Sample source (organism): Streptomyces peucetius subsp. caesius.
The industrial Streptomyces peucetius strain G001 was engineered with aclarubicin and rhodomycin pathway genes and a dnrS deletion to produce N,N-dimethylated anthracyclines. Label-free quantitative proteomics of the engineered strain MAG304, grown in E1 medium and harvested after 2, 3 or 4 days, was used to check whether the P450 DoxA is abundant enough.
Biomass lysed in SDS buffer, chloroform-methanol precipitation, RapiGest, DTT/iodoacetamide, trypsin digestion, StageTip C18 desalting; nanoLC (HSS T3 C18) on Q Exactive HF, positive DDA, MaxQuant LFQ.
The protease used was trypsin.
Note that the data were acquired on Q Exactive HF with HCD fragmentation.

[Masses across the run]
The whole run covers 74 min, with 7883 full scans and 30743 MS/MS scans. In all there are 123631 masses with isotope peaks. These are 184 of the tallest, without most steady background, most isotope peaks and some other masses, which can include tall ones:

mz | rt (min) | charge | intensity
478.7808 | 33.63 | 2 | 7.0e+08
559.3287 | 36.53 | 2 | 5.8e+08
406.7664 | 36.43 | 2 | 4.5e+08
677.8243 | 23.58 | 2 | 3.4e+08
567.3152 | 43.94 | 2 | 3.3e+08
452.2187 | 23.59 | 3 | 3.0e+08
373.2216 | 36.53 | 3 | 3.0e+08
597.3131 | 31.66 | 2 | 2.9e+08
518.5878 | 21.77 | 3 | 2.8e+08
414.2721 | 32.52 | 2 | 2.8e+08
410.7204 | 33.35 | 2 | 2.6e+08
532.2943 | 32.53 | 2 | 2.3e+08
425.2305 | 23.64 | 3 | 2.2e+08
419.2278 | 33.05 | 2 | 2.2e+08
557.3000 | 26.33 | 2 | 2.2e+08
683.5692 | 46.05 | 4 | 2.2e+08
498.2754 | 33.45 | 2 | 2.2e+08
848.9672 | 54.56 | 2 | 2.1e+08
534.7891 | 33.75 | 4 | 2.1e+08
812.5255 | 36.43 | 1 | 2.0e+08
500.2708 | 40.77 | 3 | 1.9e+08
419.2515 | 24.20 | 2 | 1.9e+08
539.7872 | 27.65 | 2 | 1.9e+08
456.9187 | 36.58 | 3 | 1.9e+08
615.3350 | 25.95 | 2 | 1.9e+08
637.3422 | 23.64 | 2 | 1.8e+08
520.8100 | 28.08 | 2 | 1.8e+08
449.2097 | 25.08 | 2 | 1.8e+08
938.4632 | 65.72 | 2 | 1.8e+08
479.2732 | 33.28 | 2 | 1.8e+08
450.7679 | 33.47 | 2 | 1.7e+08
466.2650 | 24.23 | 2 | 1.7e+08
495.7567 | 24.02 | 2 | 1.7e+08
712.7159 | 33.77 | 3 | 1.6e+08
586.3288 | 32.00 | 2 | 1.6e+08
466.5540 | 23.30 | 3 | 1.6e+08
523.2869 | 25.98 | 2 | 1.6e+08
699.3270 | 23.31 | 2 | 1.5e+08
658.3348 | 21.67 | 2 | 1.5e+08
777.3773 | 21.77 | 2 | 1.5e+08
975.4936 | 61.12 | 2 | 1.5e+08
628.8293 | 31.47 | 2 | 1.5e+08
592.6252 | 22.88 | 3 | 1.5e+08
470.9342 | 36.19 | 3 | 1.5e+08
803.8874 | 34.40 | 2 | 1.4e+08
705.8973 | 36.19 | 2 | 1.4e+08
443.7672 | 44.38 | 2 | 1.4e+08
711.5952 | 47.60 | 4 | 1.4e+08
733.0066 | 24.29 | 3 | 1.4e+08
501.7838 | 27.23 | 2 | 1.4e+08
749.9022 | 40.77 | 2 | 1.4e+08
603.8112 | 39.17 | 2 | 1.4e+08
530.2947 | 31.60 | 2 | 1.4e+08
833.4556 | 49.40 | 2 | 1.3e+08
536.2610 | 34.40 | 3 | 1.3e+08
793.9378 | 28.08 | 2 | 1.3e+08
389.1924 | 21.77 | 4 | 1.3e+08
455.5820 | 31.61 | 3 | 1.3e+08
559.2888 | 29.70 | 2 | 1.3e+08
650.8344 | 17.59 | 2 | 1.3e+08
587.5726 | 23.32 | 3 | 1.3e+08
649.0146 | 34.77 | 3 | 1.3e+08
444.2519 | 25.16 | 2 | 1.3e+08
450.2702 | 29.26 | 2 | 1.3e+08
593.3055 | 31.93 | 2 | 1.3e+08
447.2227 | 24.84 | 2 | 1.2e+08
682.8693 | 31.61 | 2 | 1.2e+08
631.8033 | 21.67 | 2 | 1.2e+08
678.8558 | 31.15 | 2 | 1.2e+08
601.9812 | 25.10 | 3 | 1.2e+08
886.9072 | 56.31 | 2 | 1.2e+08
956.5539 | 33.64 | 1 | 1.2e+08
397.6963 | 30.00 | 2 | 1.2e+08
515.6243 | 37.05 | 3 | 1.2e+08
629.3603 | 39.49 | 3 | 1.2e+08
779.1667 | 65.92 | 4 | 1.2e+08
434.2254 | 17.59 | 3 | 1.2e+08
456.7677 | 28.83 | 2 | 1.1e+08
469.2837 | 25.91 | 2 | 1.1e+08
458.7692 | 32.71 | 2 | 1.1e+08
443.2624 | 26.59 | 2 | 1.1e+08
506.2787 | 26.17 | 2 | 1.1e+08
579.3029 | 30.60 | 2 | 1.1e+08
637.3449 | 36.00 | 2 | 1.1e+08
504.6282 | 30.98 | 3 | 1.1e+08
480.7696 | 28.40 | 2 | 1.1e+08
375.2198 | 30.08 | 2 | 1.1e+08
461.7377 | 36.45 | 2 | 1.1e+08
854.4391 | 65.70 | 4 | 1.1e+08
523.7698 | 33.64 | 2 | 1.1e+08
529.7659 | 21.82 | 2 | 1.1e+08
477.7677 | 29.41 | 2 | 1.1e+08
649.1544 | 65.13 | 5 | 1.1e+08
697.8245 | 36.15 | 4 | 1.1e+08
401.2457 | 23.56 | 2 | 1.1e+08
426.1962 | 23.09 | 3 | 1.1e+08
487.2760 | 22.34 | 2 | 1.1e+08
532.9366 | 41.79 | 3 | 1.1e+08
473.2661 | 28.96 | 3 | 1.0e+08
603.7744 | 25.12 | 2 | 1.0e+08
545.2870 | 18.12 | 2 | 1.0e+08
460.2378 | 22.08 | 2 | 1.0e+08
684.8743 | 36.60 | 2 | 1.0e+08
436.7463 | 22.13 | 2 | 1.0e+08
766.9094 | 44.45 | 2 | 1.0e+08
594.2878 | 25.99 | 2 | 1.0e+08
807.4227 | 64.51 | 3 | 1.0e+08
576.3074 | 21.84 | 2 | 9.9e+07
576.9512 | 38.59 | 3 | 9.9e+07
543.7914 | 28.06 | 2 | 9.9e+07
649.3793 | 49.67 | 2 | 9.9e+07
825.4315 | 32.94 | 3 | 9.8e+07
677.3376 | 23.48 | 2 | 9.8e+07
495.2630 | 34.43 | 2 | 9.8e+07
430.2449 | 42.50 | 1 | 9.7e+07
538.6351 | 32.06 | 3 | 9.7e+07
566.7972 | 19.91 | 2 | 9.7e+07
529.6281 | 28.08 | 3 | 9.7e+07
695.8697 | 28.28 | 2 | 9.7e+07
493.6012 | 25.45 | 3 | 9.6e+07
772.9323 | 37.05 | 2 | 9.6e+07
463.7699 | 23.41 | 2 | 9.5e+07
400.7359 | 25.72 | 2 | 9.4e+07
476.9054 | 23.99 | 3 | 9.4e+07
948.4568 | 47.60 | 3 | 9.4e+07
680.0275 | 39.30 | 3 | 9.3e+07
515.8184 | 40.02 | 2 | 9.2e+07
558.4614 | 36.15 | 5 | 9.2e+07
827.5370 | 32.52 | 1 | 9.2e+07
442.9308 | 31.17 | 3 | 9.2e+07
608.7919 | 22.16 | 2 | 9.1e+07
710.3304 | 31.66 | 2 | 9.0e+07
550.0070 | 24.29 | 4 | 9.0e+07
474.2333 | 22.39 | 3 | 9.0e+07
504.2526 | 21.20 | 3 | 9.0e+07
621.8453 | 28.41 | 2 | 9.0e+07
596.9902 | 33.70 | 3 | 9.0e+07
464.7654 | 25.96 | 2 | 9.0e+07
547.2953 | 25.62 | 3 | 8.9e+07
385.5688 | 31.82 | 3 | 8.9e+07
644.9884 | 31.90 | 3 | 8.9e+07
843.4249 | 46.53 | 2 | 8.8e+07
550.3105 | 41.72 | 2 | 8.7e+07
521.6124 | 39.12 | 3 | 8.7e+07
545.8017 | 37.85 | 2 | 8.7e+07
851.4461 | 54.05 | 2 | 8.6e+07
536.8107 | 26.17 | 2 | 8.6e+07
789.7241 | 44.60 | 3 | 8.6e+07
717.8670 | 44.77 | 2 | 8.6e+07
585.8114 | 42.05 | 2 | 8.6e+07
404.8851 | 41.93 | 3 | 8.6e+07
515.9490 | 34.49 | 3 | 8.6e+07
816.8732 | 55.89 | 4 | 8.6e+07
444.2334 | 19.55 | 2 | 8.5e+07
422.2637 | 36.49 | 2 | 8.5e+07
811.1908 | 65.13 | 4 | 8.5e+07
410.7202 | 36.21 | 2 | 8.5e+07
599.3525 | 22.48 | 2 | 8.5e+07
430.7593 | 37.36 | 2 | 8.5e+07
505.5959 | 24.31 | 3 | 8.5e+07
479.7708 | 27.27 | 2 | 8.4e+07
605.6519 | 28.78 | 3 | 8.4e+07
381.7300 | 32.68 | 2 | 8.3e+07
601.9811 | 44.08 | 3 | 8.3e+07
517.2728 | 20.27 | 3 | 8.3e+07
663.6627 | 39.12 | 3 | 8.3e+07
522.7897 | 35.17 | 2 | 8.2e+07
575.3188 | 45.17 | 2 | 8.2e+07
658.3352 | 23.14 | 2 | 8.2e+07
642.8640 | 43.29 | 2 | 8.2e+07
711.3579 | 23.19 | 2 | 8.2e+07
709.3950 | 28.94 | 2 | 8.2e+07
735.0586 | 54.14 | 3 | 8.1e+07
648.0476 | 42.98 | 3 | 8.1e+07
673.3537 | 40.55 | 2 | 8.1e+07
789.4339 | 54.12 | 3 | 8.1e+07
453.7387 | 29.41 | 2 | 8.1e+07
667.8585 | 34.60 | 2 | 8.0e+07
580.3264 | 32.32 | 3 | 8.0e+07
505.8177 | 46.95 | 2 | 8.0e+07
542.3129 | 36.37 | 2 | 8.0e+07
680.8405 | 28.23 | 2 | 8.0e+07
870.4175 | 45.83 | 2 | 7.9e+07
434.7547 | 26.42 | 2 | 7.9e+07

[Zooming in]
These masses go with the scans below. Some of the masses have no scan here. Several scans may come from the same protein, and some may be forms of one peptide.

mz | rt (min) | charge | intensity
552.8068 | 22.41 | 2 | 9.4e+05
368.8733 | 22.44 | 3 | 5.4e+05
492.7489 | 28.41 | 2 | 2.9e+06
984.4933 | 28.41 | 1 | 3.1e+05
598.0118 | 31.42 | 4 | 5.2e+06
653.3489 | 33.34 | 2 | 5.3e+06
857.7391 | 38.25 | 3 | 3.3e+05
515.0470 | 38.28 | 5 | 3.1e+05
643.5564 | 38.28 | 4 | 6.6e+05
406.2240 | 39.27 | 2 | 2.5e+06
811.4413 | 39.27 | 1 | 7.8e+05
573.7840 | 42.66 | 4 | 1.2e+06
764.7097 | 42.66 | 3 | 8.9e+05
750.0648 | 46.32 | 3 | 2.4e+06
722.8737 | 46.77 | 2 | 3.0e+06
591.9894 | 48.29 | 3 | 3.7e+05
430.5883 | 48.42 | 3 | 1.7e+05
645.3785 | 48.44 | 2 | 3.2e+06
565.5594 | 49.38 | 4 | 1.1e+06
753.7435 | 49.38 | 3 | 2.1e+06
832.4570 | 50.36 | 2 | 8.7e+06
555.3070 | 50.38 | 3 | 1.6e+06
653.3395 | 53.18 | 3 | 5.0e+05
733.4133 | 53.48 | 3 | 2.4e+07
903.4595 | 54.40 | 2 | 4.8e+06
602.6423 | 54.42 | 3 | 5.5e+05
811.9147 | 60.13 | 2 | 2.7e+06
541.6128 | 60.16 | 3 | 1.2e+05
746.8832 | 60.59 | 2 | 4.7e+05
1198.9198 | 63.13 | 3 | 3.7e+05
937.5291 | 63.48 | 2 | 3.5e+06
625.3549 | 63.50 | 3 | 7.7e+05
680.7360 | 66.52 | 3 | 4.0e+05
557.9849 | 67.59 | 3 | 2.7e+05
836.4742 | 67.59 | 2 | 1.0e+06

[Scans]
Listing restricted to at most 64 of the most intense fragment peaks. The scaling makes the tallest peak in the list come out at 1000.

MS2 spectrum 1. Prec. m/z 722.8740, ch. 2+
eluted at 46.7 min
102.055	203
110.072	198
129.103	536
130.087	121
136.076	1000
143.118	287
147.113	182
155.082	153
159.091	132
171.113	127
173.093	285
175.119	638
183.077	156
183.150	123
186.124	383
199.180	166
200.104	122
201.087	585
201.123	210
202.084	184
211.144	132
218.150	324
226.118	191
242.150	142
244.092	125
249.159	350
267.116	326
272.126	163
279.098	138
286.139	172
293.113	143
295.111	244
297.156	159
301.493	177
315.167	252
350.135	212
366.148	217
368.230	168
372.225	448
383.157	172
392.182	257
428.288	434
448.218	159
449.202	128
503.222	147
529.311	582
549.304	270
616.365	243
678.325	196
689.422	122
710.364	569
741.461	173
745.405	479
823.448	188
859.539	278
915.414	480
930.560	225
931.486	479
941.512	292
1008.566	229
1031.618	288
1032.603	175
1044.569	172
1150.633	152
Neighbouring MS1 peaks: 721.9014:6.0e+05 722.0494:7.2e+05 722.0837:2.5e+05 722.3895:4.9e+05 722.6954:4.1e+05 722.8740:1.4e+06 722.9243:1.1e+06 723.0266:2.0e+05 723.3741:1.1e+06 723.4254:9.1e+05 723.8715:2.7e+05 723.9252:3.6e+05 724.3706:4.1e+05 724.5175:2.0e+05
Ion assignments:
b(2)+	201.087
y(1)-H2O+	129.103
y(7)+	745.405
y(8)+	931.486
y(4)+	428.288
y(2)+	218.150
a(2)+	173.093
y(6)+	616.365
y(2)-NH3+	201.123
a(1)+	102.055
y(1)+	147.113
y(9)+	1044.569
int TSP	286.139
b(4)-H2O+	383.157
b(3)+	272.126
b(2)-H2O+	183.077
imm(W)	159.091
y(1)-NH3+	130.087
Putative peptide: EAAELWETSPIAK
Reliability: 99%

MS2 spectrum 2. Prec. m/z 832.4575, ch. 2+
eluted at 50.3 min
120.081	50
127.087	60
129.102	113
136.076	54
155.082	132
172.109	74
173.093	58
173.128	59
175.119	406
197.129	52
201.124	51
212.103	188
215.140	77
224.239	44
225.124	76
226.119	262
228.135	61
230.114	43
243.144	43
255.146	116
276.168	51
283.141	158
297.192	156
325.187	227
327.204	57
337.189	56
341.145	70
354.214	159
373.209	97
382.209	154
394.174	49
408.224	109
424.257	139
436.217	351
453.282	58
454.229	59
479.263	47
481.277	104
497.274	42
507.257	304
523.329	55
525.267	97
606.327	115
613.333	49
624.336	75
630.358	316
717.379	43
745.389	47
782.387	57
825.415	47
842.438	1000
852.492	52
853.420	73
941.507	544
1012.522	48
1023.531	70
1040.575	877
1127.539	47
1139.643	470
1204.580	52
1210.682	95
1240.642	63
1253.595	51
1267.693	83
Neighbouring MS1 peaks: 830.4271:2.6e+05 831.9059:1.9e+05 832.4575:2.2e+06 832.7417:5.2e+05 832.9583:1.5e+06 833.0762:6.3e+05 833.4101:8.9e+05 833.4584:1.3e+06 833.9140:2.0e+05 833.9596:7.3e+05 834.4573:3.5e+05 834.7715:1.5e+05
Ion assignments:
y(7)+	842.438
y(9)+	1040.575
y(8)+	941.507
y(10)+	1139.643
y(1)+	175.119
b(5)-H2O+	436.217
y(5)+	630.358
b(6)-H2O+	507.257
int PGA	226.119
int LGPG	325.187
int GPG	212.103
int GPGA	283.141
int PGAVV	424.257
int GP	155.082
b(7)-H2O+	606.327
b(6)+	525.267
y(11)+	1210.682
y(12)+	1267.693
a(2)+	215.140
b(2)-H2O+	225.124
b(7)+	624.336
int PDQ	341.145
int GAV	228.135
int GP-CO	127.087
b(5)+	454.229
int GAVV	327.204
int VP	197.129
y(5)-NH3+	613.333
y(6)+	745.389
y(7)-NH3+	825.415
a(6)+	497.274
Putative peptide: ELGPGAVVVPDQIVDR
Reliability: 99%

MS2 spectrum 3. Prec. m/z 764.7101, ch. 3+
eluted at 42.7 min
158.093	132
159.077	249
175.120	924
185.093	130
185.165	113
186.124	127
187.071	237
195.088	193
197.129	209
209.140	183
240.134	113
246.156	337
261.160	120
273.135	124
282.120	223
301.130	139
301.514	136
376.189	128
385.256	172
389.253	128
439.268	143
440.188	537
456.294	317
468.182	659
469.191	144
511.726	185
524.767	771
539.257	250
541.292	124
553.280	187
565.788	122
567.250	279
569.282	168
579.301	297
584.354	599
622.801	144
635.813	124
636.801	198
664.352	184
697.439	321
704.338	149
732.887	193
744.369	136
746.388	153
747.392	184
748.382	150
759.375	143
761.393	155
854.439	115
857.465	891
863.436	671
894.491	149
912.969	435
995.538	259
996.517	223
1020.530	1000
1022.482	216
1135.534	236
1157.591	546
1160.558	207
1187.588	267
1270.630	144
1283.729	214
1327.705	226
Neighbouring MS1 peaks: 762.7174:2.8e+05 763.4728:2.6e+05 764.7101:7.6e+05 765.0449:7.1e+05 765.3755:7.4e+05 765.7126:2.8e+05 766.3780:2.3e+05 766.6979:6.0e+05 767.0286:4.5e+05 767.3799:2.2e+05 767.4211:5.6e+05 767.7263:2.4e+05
Ion assignments:
y(9)+	1020.530
y(1)+	175.120
y(8)+	857.465
y(16)++	863.436
b(5)+	468.182
y(6)+	584.354
y(10)+	1157.591
a(5)+	440.188
y(17)++	912.969
y(2)+	246.156
y(7)+	697.439
y(4)+	456.294
y(10)++	579.301
b(6)+	567.250
a(6)+	539.257
a(2)+	159.077
b(2)+	187.071
b(12)+	1135.534
y(12)+	1327.705
int SGH	282.120
b(13)++	636.801
int GH	195.088
y(13)++	732.887
b(11)++	511.726
y(12)++	664.352
y(14)++	761.393
y(4)-NH3+	439.268
int HY	301.130
y(1)-NH3+	158.093
int HY-CO	273.135
Putative peptide: DASGHVGFGHGIHYC(cam)LGAPLAR
Reliability: 99%

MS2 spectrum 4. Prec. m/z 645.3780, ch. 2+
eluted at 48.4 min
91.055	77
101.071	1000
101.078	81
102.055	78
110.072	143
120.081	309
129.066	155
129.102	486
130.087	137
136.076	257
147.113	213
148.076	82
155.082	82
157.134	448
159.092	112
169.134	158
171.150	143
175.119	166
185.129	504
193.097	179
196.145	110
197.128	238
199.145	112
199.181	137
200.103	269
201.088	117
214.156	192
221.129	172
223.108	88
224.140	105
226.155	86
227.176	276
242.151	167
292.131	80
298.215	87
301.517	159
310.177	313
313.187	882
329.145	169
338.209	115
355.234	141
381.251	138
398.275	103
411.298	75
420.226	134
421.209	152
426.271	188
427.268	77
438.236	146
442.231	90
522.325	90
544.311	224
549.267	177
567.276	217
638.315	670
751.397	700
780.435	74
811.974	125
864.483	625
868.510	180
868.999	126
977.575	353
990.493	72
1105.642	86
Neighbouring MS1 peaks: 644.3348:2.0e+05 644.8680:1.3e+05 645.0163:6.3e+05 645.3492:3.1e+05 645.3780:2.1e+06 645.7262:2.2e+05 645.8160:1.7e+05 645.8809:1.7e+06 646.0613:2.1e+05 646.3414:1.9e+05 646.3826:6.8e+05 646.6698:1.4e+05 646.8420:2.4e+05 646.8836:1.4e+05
Ion assignments:
imm(Q)	101.071
b(3)+	313.187
y(6)+	751.397
y(5)+	638.315
y(7)+	864.483
b(2)+	185.129
y(1)-H2O+	129.102
a(2)+	157.134
y(8)+	977.575
y(2)+	310.177
int LL	227.176
int AQ	200.103
imm(Y)	136.076
y(9)-H2O++	544.311
y(4)+	567.276
y(1)+	147.113
int QL-CO	214.156
b(4)+	426.271
y(4)-H2O+	549.267
int AEQ	329.145
int QL	242.151
y(3)-NH3+	421.209
y(3)+	438.236
int QLL	355.234
y(1)-NH3+	130.087
int LL-CO	199.181
y(3)-H2O+	420.226
int AE	201.088
a(4)+	398.275
b(5)-NH3+	522.325
int LAEQ	442.231
int LLA	298.215
int QY	292.131
imm(E)	102.055
int LLLA	411.298
Putative peptide: LAQLLLAEQYK
Reliability: 99%

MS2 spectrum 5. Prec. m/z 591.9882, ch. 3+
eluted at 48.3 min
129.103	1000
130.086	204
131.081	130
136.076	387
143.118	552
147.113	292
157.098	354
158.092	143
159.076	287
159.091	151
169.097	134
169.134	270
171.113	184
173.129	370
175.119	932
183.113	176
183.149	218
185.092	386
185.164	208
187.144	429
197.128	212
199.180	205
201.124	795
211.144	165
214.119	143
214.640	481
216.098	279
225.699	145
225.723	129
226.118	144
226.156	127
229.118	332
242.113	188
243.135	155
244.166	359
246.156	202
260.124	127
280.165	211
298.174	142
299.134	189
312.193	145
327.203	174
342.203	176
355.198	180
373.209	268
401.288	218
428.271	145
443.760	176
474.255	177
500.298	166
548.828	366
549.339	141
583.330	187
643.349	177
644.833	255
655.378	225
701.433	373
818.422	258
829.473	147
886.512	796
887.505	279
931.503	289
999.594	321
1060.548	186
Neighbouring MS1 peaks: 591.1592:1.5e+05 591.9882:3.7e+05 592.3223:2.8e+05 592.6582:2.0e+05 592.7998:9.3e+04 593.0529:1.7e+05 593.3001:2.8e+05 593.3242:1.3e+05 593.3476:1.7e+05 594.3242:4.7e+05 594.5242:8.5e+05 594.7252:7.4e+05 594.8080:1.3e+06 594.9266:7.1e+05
Ion assignments:
y(1)-H2O+	129.103
y(4)-NH3++	229.118
y(1)+	147.113
y(8)+	931.503
b(2)+	159.076
b(4)+	373.209
y(7)+	818.422
y(11)++	644.833
y(1)-NH3+	130.086
b(3)-H2O+	242.113
y(9)+	1060.548
b(4)-H2O+	355.198
y(4)+	474.255
a(2)+	131.081
b(3)+	260.124
Putative peptide: TGTLLDLELTKDTPEK
Reliability: 95%

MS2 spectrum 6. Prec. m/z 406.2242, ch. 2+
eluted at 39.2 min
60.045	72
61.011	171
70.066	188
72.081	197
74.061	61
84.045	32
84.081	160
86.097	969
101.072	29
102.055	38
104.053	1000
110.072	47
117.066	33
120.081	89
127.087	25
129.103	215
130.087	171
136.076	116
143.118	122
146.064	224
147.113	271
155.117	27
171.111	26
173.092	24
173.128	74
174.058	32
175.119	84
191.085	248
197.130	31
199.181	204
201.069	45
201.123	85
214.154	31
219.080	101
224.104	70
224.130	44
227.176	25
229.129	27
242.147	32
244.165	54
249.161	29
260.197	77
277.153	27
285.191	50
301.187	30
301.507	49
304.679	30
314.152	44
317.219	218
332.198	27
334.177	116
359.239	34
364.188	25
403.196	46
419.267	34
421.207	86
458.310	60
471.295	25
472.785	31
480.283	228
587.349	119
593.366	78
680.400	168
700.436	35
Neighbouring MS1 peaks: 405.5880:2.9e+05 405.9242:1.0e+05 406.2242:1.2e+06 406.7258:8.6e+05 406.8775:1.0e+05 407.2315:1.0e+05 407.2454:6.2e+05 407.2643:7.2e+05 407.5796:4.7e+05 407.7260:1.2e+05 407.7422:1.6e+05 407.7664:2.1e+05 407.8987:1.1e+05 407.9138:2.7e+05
Ion assignments:
imm(M)	104.053
imm(L/I)	86.097
y(1)+	147.113
a(2)+	191.085
y(4)+	480.283
y(3)+	317.219
y(1)-H2O+	129.103
y(1)-NH3+	130.087
y(6)+	680.400
imm(K-NH3)	84.081
int GI-CO	143.118
imm(Y)	136.076
int LYG	334.177
b(2)+	219.080
int SLYG	421.207
int SL	201.123
y(5)+	593.366
y(2)+	260.197
int SL-CO	173.128
imm(S)	60.045
b(2)-H2O+	201.069
b(3)-H2O+	314.152
int LY-CO	249.161
int LY	277.153
int GI	171.111
int SLY	364.188
Putative peptide: MSLYGIK
Reliability: 99%

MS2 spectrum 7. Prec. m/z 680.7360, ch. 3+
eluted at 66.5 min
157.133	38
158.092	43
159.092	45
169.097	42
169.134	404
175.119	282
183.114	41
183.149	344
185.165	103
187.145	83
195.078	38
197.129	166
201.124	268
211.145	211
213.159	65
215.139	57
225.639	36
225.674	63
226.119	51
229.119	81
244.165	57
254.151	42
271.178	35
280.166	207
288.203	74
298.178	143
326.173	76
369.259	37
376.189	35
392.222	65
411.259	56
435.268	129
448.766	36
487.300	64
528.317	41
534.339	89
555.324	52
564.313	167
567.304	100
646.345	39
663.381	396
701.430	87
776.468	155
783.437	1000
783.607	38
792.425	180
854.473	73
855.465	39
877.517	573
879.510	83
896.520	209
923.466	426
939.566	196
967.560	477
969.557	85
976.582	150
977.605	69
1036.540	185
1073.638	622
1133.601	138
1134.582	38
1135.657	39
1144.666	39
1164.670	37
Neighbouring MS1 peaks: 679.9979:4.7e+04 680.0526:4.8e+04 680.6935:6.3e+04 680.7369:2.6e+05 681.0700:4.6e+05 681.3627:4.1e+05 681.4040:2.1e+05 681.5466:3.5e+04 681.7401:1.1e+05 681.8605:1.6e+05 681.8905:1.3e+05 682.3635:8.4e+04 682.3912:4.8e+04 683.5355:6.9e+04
Ion assignments:
b(7)+	783.437
y(9)+	1073.638
y(7)+	877.517
b(9)+	967.560
int PV-CO	169.134
y(5)+	663.381
y(1)+	175.119
int VT	201.124
b(8)+	896.520
int PVT-H2O	280.166
a(9)+	939.566
y(4)+	564.313
int PV	197.129
y(6)+	776.468
y(8)+	976.582
int PVT	298.178
y(3)+	435.268
a(2)+	185.165
int TL-CO	187.145
int LD	229.119
y(2)+	288.203
b(2)+	213.159
b(7)++	392.222
int TL	215.139
int PVTL	411.259
b(5)+	555.324
y(1)-NH3+	158.092
int AP	169.097
y(9)-H2O++	528.317
int VT-H2O	183.114
y(10)+	1144.666
b(3)+	369.259
b(8)++	448.766
int VEF	376.189
y(2)-NH3+	271.178
Putative peptide: LVRGELDIAPVTLVEFLR
Reliability: 99%

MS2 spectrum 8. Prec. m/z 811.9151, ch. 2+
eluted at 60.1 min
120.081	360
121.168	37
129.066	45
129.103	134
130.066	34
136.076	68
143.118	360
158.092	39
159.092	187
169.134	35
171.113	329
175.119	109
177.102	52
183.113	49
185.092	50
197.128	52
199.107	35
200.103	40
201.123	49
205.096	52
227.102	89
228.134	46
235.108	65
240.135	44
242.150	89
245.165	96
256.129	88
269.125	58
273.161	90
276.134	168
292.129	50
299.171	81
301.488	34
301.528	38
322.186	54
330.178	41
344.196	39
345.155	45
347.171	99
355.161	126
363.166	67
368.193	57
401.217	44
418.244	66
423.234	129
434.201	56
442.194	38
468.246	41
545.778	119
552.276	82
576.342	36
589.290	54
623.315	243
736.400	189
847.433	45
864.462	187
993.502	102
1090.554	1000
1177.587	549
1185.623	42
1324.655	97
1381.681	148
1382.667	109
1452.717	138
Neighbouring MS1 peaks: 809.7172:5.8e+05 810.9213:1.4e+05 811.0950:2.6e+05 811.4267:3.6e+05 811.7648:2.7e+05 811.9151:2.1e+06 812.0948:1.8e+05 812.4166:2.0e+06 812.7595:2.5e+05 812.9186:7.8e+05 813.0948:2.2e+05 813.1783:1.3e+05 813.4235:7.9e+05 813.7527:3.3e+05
Ion assignments:
y(9)+	1090.554
y(10)+	1177.587
a(2)+	143.118
imm(F)	120.081
b(2)+	171.113
y(5)+	623.315
y(6)+	736.400
y(7)+	864.462
int AGF	276.134
y(12)+	1381.681
y(13)+	1452.717
y(3)+	423.234
int PEQ	355.161
y(9)++	545.778
y(1)+	175.119
y(8)+	993.502
y(11)+	1324.655
b(3)+	242.150
int PE	227.102
y(4)+	552.276
b(4)+	299.171
int AGFS	363.166
int FS	235.108
y(2)+	322.186
int GF-CO	177.102
int GF	205.096
int SP	185.092
int GFS	292.129
int VAG	228.134
int AG	129.066
y(7)-NH3+	847.433
int PEQI	468.246
y(1)-NH3+	158.092
int SPEQ	442.194
int PE-CO	199.107
Putative peptide: AVAGFSPEQIAETFR
Reliability: 99%

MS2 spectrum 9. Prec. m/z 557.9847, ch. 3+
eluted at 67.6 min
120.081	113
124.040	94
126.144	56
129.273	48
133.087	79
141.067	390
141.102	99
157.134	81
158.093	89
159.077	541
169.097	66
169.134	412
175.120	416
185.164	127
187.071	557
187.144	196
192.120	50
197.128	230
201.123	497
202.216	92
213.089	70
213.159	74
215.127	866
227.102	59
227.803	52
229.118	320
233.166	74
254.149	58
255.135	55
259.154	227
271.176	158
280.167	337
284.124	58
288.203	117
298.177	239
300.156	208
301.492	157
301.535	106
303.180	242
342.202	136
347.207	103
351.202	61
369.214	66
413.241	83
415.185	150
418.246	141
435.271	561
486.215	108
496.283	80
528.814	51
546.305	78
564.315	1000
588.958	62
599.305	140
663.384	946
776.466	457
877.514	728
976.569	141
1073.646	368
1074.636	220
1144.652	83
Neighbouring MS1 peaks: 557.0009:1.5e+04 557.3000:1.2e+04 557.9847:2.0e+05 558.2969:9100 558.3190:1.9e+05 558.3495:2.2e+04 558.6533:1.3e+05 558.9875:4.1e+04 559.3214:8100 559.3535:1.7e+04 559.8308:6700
Compared with scan 7, the neutral mass is about 368.25 Da lighter. Shared peaks include that scan's y(1)+, y(2)+, y(3)+, y(4)+, y(5)+, y(6)+, y(7)+ and y(9)+. Moved by the same mass: that scan's b(5)+ to 187.071 (b(2)+ here), b(7)+ to 415.185 (b(4)+ here), b(9)+ to 599.305 (b(6)+ here).
Ion assignments:
y(4)+	564.315
y(5)+	663.384
y(7)+	877.514
y(3)+	435.271
b(2)+	187.071
a(2)+	159.077
int VT	201.123
y(6)+	776.466
y(1)+	175.120
int PV-CO	169.134
y(9)+	1073.646
int PVT-H2O	280.167
int LD	229.118
int PVT	298.177
int PV	197.128
b(3)+	300.156
y(2)-NH3+	271.176
b(4)+	415.185
y(3)-NH3+	418.246
b(6)+	599.305
int LDI	342.202
int LV-CO	185.164
y(2)+	288.203
imm(F)	120.081
int AP-CO	141.102
y(1)-NH3+	158.093
int LDIA	413.241
y(4)-H2O+	546.305
int LV	213.159
int AP	169.097
int APVT	369.214
y(9)-NH3++	528.814
Putative peptide: GELDIAPVTLVEFLR
Reliability: 99%

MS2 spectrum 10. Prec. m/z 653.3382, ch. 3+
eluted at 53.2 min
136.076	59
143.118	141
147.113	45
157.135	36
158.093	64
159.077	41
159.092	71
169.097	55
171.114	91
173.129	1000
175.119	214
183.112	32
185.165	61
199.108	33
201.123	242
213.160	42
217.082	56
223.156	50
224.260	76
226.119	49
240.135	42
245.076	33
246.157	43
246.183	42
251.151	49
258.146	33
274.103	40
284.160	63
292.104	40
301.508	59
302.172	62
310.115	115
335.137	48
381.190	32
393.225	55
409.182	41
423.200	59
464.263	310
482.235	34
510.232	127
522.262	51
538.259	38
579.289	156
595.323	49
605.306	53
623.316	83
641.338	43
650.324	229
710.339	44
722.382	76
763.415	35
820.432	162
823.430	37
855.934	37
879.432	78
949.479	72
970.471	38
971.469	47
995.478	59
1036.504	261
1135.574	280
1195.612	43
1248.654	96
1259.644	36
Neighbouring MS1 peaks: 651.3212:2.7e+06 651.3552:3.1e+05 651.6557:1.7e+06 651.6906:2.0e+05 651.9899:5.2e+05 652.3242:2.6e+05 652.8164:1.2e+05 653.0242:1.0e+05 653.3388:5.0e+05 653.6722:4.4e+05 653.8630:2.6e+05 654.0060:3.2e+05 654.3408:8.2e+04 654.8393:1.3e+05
Ion assignments:
a(2)+	173.129
y(4)+	464.263
y(11)+	1135.574
y(10)+	1036.504
b(2)+	201.123
y(6)+	650.324
y(1)+	175.119
y(8)+	820.432
y(5)+	579.289
int GL-CO	143.118
int GDH	310.115
y(12)+	1248.654
int GL	171.114
y(17)++	879.432
y(9)+	949.479
y(1)-NH3+	158.093
b(3)-H2O+	284.160
b(3)+	302.172
int IV-CO	185.165
int GDHI	423.200
int SE	217.082
y(3)+	393.225
int HI-CO	223.156
int HI	251.151
b(7)+	710.339
y(2)+	246.157
b(12)+	1195.612
int TVG-H2O	240.135
int IV	213.160
int VGDH	409.182
int SEG	274.103
b(8)+	823.430
y(7)+	763.415
int TVG	258.146
b(2)-H2O+	183.112
Putative peptide: TVTVGDHIVSEGLADAFAR
Reliability: 99%

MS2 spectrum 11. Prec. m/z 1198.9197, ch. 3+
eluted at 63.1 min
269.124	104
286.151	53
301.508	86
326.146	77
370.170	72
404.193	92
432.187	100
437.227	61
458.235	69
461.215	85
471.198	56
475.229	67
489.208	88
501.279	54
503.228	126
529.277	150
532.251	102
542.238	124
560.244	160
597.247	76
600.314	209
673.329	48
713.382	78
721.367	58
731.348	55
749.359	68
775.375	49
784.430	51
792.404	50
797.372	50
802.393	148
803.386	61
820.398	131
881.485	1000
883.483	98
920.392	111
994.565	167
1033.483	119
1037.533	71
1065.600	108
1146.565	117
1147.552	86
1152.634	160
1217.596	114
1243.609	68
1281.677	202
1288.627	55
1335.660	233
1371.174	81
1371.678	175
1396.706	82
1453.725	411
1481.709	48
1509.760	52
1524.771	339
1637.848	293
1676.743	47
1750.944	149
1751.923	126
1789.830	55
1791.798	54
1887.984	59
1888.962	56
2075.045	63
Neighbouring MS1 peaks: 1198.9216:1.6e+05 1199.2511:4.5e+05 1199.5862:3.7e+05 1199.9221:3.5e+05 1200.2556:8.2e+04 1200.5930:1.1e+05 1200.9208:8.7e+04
Ion assignments: no ion series assigned
Putative peptide: unknown

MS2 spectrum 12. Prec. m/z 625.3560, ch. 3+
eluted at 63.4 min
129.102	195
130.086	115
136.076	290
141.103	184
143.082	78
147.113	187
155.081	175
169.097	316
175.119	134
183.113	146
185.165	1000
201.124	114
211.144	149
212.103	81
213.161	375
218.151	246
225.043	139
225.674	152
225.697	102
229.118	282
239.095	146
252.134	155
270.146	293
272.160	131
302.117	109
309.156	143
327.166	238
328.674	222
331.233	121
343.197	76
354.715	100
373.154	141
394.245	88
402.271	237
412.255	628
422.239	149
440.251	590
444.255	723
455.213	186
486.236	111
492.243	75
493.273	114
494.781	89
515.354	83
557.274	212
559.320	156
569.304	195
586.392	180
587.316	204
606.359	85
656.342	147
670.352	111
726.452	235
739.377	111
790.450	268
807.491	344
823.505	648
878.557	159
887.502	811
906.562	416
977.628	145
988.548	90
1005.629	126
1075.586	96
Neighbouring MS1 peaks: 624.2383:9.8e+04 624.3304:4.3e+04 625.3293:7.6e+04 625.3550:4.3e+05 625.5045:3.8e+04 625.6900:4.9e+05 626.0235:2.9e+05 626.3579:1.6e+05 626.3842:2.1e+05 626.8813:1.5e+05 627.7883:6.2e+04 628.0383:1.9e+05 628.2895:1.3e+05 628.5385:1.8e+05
Ion assignments:
a(2)+	185.165
y(9)+	887.502
y(9)++	444.255
y(9)-CH4SO+	823.505
y(9)-CH4SO++	412.255
int PATGL	440.251
b(2)+	213.161
int PAT	270.146
y(8)+	790.450
y(2)+	218.151
int PATG	327.166
y(4)+	402.271
y(8)-CH4SO+	726.452
int PGM(ox)ALA	557.274
int PATGLF	587.316
y(1)-H2O+	129.102
y(1)+	147.113
y(6)+	586.392
int PAT-H2O	252.134
int PGM(ox)A	373.154
int TGL	272.160
y(3)+	331.233
y(1)-NH3+	130.086
y(2)-NH3+	201.124
int PGM(ox)AL	486.236
int PGM(ox)	302.117
y(11)+	1075.586
y(10)+	988.548
y(10)++	494.781
y(5)+	515.354
int ATGL	343.197
Putative peptide: VLPATGLFSTPGM(ox)ALALAK
Reliability: 99%

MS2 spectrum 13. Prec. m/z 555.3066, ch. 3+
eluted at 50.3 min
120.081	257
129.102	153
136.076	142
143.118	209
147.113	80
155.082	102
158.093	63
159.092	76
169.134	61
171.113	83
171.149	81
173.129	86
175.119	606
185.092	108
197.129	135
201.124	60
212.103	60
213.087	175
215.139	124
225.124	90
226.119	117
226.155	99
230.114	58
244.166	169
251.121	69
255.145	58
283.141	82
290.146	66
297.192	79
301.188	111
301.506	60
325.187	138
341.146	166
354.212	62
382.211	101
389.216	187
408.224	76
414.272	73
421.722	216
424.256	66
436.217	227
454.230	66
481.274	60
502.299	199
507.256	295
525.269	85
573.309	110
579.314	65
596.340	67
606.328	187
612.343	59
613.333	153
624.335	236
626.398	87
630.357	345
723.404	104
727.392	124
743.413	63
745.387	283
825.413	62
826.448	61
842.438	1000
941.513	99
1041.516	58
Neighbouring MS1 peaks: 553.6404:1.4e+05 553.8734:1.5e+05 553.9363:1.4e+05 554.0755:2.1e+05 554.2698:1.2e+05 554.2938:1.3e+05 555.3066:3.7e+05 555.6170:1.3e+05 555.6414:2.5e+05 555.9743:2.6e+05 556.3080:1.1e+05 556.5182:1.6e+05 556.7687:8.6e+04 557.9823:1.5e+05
The same neutral mass as scan 2, at another charge and at about the same time. Recurring here: scan 2's b(5)+, b(6)+, b(7)+, y(1)+, y(5)+, y(6)+, y(7)+ and y(8)+.
Ion assignments:
y(7)+	842.438
y(1)+	175.119
y(5)+	630.357
b(6)-H2O+	507.256
y(6)+	745.387
b(7)+	624.335
b(5)-H2O+	436.217
y(7)++	421.722
int LG-CO	143.118
y(4)+	502.299
y(3)+	389.216
b(7)-H2O+	606.328
int PD	213.087
int PDQ	341.146
y(5)-NH3+	613.333
int LGPG	325.187
int VP	197.129
a(2)+	215.139
int PGA	226.119
int PD-CO	185.092
b(8)+	723.404
int GP	155.082
y(8)+	941.513
b(2)-H2O+	225.124
b(6)+	525.269
int LG	171.113
int GPGA	283.141
a(7)+	596.340
int PGAVV	424.256
b(5)+	454.230
y(2)+	290.146
y(1)-NH3+	158.093
y(7)-NH3+	825.413
int VP-CO	169.134
int GPG	212.103
y(5)-H2O+	612.343
Putative peptide: ELGPGAVVVPDQIVDR
Reliability: 99%

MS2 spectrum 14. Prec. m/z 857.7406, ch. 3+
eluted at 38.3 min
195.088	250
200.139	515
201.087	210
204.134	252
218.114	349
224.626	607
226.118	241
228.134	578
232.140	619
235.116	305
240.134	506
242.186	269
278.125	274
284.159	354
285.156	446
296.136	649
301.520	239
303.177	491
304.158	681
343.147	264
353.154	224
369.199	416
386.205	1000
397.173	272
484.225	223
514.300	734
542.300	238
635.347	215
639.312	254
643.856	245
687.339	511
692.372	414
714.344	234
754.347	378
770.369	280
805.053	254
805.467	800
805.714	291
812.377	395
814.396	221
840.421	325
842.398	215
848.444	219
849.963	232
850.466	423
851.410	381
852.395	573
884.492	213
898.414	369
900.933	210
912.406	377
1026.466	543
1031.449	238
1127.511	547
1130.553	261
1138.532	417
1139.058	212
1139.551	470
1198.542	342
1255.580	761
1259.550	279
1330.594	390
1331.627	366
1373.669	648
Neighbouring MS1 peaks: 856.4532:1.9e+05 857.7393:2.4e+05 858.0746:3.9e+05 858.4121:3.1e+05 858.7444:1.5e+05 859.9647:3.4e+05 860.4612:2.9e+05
Ion assignments:
b(3)+	296.136
y(11)+	1373.669
int VGA	228.134
b(9)-H2O+	852.395
b(12)+	1127.511
y(8)+	1026.466
y(11)++	687.339
y(9)+	1139.551
y(21)++	1138.532
y(3)+	369.199
y(15)++	851.410
y(7)+	898.414
b(13)+	1198.542
b(3)-H2O+	278.125
y(2)-H2O+	195.088
y(12)-NH3++	714.344
b(4)+	353.154
y(4)+	484.225
y(14)-NH3++	814.396
y(15)-H2O++	842.398
y(16)++	900.933
Putative peptide: TGHGDTTTVGAEAPHLQEWVDRGH
Reliability: 90%

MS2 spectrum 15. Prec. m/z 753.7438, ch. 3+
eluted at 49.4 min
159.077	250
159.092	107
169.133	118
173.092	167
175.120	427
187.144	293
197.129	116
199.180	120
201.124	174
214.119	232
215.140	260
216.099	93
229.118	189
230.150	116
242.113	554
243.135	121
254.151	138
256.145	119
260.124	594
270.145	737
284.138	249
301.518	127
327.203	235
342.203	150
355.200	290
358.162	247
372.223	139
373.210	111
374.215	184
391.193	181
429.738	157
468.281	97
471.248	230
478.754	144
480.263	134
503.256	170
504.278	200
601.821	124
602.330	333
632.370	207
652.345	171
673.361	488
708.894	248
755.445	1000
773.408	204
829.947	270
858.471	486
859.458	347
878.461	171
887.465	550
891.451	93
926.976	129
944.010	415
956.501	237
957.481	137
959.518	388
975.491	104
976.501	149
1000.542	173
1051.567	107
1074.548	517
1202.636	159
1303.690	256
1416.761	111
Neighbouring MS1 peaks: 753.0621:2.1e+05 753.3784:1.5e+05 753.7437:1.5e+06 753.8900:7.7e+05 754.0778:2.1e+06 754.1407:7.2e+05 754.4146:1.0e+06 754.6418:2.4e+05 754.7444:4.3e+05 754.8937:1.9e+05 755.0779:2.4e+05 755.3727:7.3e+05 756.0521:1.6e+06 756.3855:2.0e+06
Against scan 5, this peptide measures about 485.27 Da heavier. Shared peaks include that scan's b(2)+, b(3)+ and b(4)+. Shifted by that mass, divided by the ion's charge: scan 5's y(1)+ to 632.370 (y(5)+ here), y(4)+ to 959.518 (y(8)+ here), y(7)+ to 1303.690 (y(11)+ here), y(8)+ to 1416.761 (y(12)+ here), y(11)++ to 887.465 (y(15)++ here).
Ion assignments:
b(3)+	260.124
b(3)-H2O+	242.113
y(15)++	887.465
y(9)+	1074.548
y(7)+	858.471
y(1)+	175.120
y(16)++	944.010
y(8)+	959.518
int TL-CO	187.144
b(4)-H2O+	355.200
y(14)++	829.947
int TL	215.140
y(11)+	1303.690
b(2)+	159.077
y(12)++	708.894
int DLE	358.162
y(8)-H2O++	471.248
y(5)+	632.370
y(13)++	773.408
y(4)+	504.278
int LD	229.118
y(3)+	391.193
int LS	201.124
y(17)++	1000.542
b(16)++	878.461
y(11)++	652.345
y(10)+	1202.636
y(7)++	429.738
int LLD	342.203
y(8)++	480.263
y(10)++	601.821
int LE	243.135
int TL-H2O	197.129
int TK	230.150
b(4)+	373.210
y(12)+	1416.761
b(5)-H2O+	468.281
Putative peptide: TGTLLDLELTKDTPEKLSER
Reliability: 99%

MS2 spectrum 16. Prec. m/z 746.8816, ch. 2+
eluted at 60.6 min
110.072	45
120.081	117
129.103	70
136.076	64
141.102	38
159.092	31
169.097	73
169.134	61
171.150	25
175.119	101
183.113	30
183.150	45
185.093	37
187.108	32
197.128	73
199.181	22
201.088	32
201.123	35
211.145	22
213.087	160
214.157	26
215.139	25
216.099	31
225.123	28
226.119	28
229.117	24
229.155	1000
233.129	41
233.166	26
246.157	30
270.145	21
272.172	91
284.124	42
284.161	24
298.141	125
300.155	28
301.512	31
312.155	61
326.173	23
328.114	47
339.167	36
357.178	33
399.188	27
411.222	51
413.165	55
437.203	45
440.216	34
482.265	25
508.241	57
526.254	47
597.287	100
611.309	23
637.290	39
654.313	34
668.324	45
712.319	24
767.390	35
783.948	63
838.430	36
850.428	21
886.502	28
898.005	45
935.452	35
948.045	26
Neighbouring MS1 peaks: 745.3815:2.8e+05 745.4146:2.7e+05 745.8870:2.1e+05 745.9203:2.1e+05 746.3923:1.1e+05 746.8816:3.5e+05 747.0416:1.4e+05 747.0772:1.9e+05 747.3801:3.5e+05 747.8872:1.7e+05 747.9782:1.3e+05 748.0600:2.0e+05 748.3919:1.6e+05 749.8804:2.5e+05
Ion assignments:
y(2)+	229.155
int PAE	298.141
int PAELAD	597.287
int PDV	312.155
b(5)-NH3+	508.241
int DPAE	413.165
int PAEL	411.222
int DPD	328.114
b(4)-NH3+	437.203
int DPA	284.124
b(6)-NH3+	637.290
b(3)-H2O+	339.167
b(8)+	838.430
b(7)+	767.390
b(9)-H2O+	935.452
b(6)+	654.313
b(3)+	357.178
b(2)-NH3+	225.123
int LAD	300.155
a(2)+	214.157
int PAELA	482.265
int IDP	326.173
y(2)-H2O+	211.145
Putative peptide: QIDPAELADPDVPL
Reliability: 80%

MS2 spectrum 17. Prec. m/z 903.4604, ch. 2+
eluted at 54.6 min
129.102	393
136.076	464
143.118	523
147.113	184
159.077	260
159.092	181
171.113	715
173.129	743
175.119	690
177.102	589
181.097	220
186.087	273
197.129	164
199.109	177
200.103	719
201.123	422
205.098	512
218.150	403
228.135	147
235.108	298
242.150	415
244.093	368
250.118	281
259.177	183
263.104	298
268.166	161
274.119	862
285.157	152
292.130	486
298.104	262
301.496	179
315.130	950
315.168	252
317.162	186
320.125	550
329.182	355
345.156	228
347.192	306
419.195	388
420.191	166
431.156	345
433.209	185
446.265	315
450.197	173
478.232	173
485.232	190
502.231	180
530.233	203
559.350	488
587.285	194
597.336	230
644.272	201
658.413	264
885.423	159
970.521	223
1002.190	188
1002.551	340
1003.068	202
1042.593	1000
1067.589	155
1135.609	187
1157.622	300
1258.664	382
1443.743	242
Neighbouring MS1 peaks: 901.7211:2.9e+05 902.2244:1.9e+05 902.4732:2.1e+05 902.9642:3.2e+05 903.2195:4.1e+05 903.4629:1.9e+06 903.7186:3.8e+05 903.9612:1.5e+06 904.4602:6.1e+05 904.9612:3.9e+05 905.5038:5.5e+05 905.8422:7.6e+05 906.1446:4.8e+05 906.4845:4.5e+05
Ion assignments:
y(9)+	1042.593
b(3)-H2O+	274.119
a(2)+	177.102
b(2)+	205.098
y(5)+	559.350
b(3)+	292.130
y(2)-NH3+	201.123
y(2)+	218.150
y(1)-H2O+	129.102
y(11)+	1258.664
y(3)-H2O+	329.182
y(4)+	446.265
y(3)+	347.192
y(10)+	1157.622
y(6)+	658.413
y(13)+	1443.743
int PTWVL	597.336
b(4)-H2O+	345.156
b(6)-H2O+	530.233
y(1)+	147.113
imm(W)	159.092
b(5)+	420.191
Putative peptide: GFSAGQTDPTWVLVEAK
Reliability: 99%

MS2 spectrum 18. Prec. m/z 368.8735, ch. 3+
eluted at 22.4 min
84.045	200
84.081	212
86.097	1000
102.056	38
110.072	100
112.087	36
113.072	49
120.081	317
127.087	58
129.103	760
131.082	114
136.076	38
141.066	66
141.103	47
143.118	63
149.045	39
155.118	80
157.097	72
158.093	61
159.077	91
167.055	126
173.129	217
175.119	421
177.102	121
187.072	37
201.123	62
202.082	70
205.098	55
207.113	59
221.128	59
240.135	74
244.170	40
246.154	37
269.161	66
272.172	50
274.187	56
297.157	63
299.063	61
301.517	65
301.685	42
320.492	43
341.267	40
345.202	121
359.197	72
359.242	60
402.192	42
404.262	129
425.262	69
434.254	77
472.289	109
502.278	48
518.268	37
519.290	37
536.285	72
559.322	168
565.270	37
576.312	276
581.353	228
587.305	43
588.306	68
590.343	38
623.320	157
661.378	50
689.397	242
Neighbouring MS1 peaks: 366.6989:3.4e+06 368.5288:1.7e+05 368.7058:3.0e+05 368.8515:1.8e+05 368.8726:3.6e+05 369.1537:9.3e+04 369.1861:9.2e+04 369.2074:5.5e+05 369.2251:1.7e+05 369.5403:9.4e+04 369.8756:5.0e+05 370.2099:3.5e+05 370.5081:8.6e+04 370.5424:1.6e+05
Ion assignments:
imm(L/I)	86.097
y(1)+	175.119
y(5)+	576.312
y(6)+	689.397
imm(K-NH3)	84.081
y(3)+	404.262
y(6)++	345.202
a(2)+	131.082
b(2)+	159.077
int GGS	202.082
b(2)-H2O+	141.066
y(1)-NH3+	158.093
y(10)++	502.278
y(4)+	519.290
imm(R-NH3)	112.087
Putative peptide: TGGSILGDKTR
Reliability: 99%

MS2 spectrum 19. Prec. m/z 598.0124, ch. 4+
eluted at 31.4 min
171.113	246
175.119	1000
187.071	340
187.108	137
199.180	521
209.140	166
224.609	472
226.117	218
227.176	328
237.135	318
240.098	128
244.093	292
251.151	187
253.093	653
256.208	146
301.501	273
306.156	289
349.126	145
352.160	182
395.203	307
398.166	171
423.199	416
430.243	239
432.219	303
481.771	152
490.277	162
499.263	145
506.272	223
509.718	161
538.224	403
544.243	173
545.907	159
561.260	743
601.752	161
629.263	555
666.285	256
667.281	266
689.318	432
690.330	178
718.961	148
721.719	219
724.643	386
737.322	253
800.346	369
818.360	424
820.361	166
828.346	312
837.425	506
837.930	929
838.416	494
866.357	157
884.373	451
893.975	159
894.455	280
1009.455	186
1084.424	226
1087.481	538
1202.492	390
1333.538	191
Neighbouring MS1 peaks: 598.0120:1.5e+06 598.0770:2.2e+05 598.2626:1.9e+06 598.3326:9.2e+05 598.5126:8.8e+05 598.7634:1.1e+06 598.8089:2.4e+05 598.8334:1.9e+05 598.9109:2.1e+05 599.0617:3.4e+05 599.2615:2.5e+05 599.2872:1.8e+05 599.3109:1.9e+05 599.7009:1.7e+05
Ion assignments: no ion series assigned
Putative peptide: not identified

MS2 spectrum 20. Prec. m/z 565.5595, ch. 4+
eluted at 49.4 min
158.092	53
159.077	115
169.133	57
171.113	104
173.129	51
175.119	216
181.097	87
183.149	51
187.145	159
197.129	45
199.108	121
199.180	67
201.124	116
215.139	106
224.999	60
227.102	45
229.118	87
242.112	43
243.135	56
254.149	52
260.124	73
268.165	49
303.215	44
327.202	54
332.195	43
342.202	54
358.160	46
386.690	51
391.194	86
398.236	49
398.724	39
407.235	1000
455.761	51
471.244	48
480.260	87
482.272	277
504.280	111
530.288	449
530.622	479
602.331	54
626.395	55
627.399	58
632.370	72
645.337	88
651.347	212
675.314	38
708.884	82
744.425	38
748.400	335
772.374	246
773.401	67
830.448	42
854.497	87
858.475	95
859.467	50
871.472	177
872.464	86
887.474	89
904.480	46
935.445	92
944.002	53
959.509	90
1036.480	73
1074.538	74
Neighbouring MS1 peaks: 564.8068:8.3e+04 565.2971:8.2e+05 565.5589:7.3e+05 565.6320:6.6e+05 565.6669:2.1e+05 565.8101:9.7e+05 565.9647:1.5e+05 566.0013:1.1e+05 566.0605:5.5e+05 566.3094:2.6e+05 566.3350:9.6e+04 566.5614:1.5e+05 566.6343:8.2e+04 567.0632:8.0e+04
The same neutral mass as scan 15, in a different charge state and at about the same time. Recurring here: scan 15's y(7)+, y(8)+, y(8)++, y(9)+, y(12)++, y(13)++, y(15)++ and y(16)++.
Ion assignments:
y(1)+	175.119
b(2)+	159.077
y(4)+	504.280
y(7)+	858.475
y(8)+	959.509
y(15)++	887.474
y(8)++	480.260
y(3)+	391.194
y(12)++	708.884
y(9)+	1074.538
b(3)+	260.124
y(5)+	632.370
y(13)++	773.401
y(16)++	944.002
y(1)-NH3+	158.092
b(3)-H2O+	242.112
Putative peptide: TGTLLDLELTKDTPEKLSER
Reliability: 99%

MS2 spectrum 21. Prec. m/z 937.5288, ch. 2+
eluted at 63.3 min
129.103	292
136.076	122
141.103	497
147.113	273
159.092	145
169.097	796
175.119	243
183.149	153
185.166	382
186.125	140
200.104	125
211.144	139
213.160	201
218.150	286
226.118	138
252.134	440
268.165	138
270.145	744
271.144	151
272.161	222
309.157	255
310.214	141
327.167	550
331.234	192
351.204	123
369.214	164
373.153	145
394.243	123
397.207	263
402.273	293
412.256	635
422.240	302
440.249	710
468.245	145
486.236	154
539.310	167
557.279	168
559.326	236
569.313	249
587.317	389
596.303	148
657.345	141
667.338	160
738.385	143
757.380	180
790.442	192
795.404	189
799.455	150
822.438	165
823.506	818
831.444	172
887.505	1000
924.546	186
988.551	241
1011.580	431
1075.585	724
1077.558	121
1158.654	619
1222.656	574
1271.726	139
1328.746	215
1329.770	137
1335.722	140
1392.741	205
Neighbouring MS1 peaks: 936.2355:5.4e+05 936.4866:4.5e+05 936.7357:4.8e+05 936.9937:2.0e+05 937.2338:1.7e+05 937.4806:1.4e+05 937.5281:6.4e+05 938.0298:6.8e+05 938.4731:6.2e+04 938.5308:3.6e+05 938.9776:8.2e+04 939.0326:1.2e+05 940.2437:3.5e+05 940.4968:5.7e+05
Same neutral mass as scan 12, in a different charge state and at about the same time. Recurring here: that scan's y(1)+, y(2)+, y(3)+, y(4)+, y(8)+, y(9)+, y(10)+ and y(11)+.
Ion assignments:
y(9)+	887.505
y(9)-CH4SO+	823.506
int PAT	270.145
y(11)+	1075.585
int PATGL	440.249
y(12)-CH4SO+	1158.654
y(12)+	1222.656
int PATG	327.167
int PAT-H2O	252.134
y(11)-CH4SO+	1011.580
int PATGLF	587.317
a(2)+	185.166
y(4)+	402.273
y(1)-H2O+	129.103
y(2)+	218.150
y(1)+	147.113
y(10)+	988.551
int TGL	272.161
y(14)+	1392.741
b(2)+	213.160
y(3)+	331.234
y(8)+	790.442
y(17)++	831.444
int PGM(ox)ALA	557.279
b(6)+	539.310
y(17)-H2O++	822.438
int PGM(ox)AL	486.236
y(17)-CH4SO++	799.455
int PGM(ox)A	373.153
b(3)+	310.214
y(13)+	1335.722
Putative peptide: VLPATGLFSTPGM(ox)ALALAK
Reliability: 99%

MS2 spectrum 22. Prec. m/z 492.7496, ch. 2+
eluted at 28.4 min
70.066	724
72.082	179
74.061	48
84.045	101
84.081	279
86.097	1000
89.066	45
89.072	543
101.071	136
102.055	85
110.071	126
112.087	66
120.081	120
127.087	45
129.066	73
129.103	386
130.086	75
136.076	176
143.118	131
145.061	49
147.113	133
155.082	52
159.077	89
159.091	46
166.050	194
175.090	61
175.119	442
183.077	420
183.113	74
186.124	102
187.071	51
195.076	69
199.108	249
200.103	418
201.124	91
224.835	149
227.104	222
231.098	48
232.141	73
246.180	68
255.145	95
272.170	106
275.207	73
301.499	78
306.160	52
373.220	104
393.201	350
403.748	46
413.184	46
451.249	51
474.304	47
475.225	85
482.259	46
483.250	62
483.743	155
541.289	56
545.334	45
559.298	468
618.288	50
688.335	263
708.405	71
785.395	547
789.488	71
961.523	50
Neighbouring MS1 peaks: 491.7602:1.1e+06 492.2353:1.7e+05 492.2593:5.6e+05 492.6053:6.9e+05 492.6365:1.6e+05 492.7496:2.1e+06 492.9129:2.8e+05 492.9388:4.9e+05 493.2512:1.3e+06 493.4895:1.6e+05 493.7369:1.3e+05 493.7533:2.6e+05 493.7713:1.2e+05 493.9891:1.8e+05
Ion assignments:
imm(P)	70.066
y(6)+	785.395
y(4)+	559.298
y(1)+	175.119
b(2)-NH3+	183.077
b(2)+	200.103
y(6)++	393.201
y(5)+	688.335
int TP	199.108
int PE	227.104
parent-H2O++	483.743
imm(Q)	101.071
y(2)+	272.170
y(3)+	373.220
imm(E-H2O)	84.045
y(2)-NH3+	255.145
imm(E)	102.055
imm(R-NH3)	112.087
y(4)-H2O+	541.289
imm(T)	74.061
imm(W)	159.091
int PEW	413.184
Putative peptide: AQPEWTPR
Reliability: 99%

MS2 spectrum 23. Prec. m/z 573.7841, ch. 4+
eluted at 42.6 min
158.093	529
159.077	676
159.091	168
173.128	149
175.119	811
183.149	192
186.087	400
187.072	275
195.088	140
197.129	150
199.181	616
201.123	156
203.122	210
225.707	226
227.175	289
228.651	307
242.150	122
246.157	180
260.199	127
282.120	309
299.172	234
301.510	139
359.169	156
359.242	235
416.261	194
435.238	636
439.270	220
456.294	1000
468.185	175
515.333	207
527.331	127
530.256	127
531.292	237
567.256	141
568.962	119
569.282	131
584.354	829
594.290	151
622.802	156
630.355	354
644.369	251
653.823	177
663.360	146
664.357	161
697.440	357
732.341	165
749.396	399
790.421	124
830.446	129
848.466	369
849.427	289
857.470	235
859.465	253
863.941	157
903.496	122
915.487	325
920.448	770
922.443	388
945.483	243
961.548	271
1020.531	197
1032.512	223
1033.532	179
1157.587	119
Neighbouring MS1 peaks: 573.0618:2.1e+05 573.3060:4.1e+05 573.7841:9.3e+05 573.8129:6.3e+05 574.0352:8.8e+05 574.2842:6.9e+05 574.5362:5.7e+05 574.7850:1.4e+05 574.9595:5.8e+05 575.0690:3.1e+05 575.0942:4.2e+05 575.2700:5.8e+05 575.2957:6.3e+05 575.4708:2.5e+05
The same neutral mass as scan 3, at another charge and at about the same time. The peaks in common include that scan's y(2)+, y(4)+, y(6)+, y(7)+, y(8)+, y(9)+, y(10)+ and y(12)++.
Ion assignments:
y(4)+	456.294
y(6)+	584.354
y(1)+	175.119
a(2)+	159.077
y(1)-NH3+	158.093
y(7)+	697.440
int SGH	282.120
y(4)++	228.651
b(2)+	187.072
y(3)+	359.242
y(8)+	857.470
y(4)-NH3+	439.270
y(9)+	1020.531
y(2)+	246.157
b(5)+	468.185
y(12)++	664.357
b(6)+	567.256
parent-H2O++++	569.282
y(5)+	527.331
int LGA	242.150
y(10)+	1157.587
Putative peptide: DASGHVGFGHGIHYC(cam)LGAPLAR
Reliability: 99%

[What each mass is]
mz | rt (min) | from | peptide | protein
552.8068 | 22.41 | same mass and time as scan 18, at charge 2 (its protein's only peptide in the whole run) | TGGSILGDKTR | meaB (rests on one peptide)
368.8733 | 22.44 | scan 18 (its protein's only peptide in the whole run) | TGGSILGDKTR | meaB (rests on one peptide)
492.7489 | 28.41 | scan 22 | AQPEWTPR | TIGR03085 family metal-binding protein (A0ABY6I6I9)
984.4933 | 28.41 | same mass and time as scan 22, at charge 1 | AQPEWTPR | TIGR03085 family metal-binding protein (A0ABY6I6I9)
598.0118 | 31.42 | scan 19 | unassigned | -
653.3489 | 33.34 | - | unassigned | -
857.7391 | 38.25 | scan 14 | TGHGDTTTVGAEAPHLQEWVDRGH | -
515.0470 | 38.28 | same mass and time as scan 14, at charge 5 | TGHGDTTTVGAEAPHLQEWVDRGH | -
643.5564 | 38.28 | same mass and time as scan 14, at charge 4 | TGHGDTTTVGAEAPHLQEWVDRGH | -
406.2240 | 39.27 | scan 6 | MSLYGIK | TIGR03085 family metal-binding protein (A0ABY6I6I9)
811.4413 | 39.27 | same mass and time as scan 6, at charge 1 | MSLYGIK | TIGR03085 family metal-binding protein (A0ABY6I6I9)
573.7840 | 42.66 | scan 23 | DASGHVGFGHGIHYC(cam)LGAPLAR | -
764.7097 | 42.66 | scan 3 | DASGHVGFGHGIHYC(cam)LGAPLAR | -
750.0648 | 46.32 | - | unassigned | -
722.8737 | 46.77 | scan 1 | EAAELWETSPIAK | Glutamine synthetase family protein (A0ABY6I2R4)
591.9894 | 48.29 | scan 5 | TGTLLDLELTKDTPEK | mqnA
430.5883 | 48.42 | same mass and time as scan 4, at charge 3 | LAQLLLAEQYK | mqnA
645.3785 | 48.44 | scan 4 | LAQLLLAEQYK | mqnA
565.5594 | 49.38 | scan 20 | TGTLLDLELTKDTPEKLSER | mqnA
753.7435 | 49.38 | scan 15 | TGTLLDLELTKDTPEKLSER | mqnA
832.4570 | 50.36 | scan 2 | ELGPGAVVVPDQIVDR | -
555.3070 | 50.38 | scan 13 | ELGPGAVVVPDQIVDR | -
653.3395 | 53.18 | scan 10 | TVTVGDHIVSEGLADAFAR | -
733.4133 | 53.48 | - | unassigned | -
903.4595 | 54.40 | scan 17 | GFSAGQTDPTWVLVEAK | -
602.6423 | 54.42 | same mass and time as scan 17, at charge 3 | GFSAGQTDPTWVLVEAK | -
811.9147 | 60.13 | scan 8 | AVAGFSPEQIAETFR | -
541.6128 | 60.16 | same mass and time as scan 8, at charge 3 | AVAGFSPEQIAETFR | -
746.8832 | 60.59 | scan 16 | QIDPAELADPDVPL (uncertain) | -
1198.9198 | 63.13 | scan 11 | unassigned | -
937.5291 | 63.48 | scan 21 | VLPATGLFSTPGM(ox)ALALAK | -
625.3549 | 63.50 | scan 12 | VLPATGLFSTPGM(ox)ALALAK | -
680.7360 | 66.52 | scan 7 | LVRGELDIAPVTLVEFLR | mqnA
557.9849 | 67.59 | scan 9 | GELDIAPVTLVEFLR | mqnA
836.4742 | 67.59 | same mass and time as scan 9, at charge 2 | GELDIAPVTLVEFLR | mqnA

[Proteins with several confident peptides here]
- Scans 4, 5, 7, 9, 15 and 20: 5 peptides of Chorismate dehydratase (mqnA, A0ABY6I9T3). These scans cover residues 37-74 and 124-134 of its 297 residues.
- Scans 6 and 22: 2 peptides of TIGR03085 family metal-binding protein (OGH68_08885, A0ABY6I6I9). These scans cover residues 87-93 and 114-121 of its 210 residues.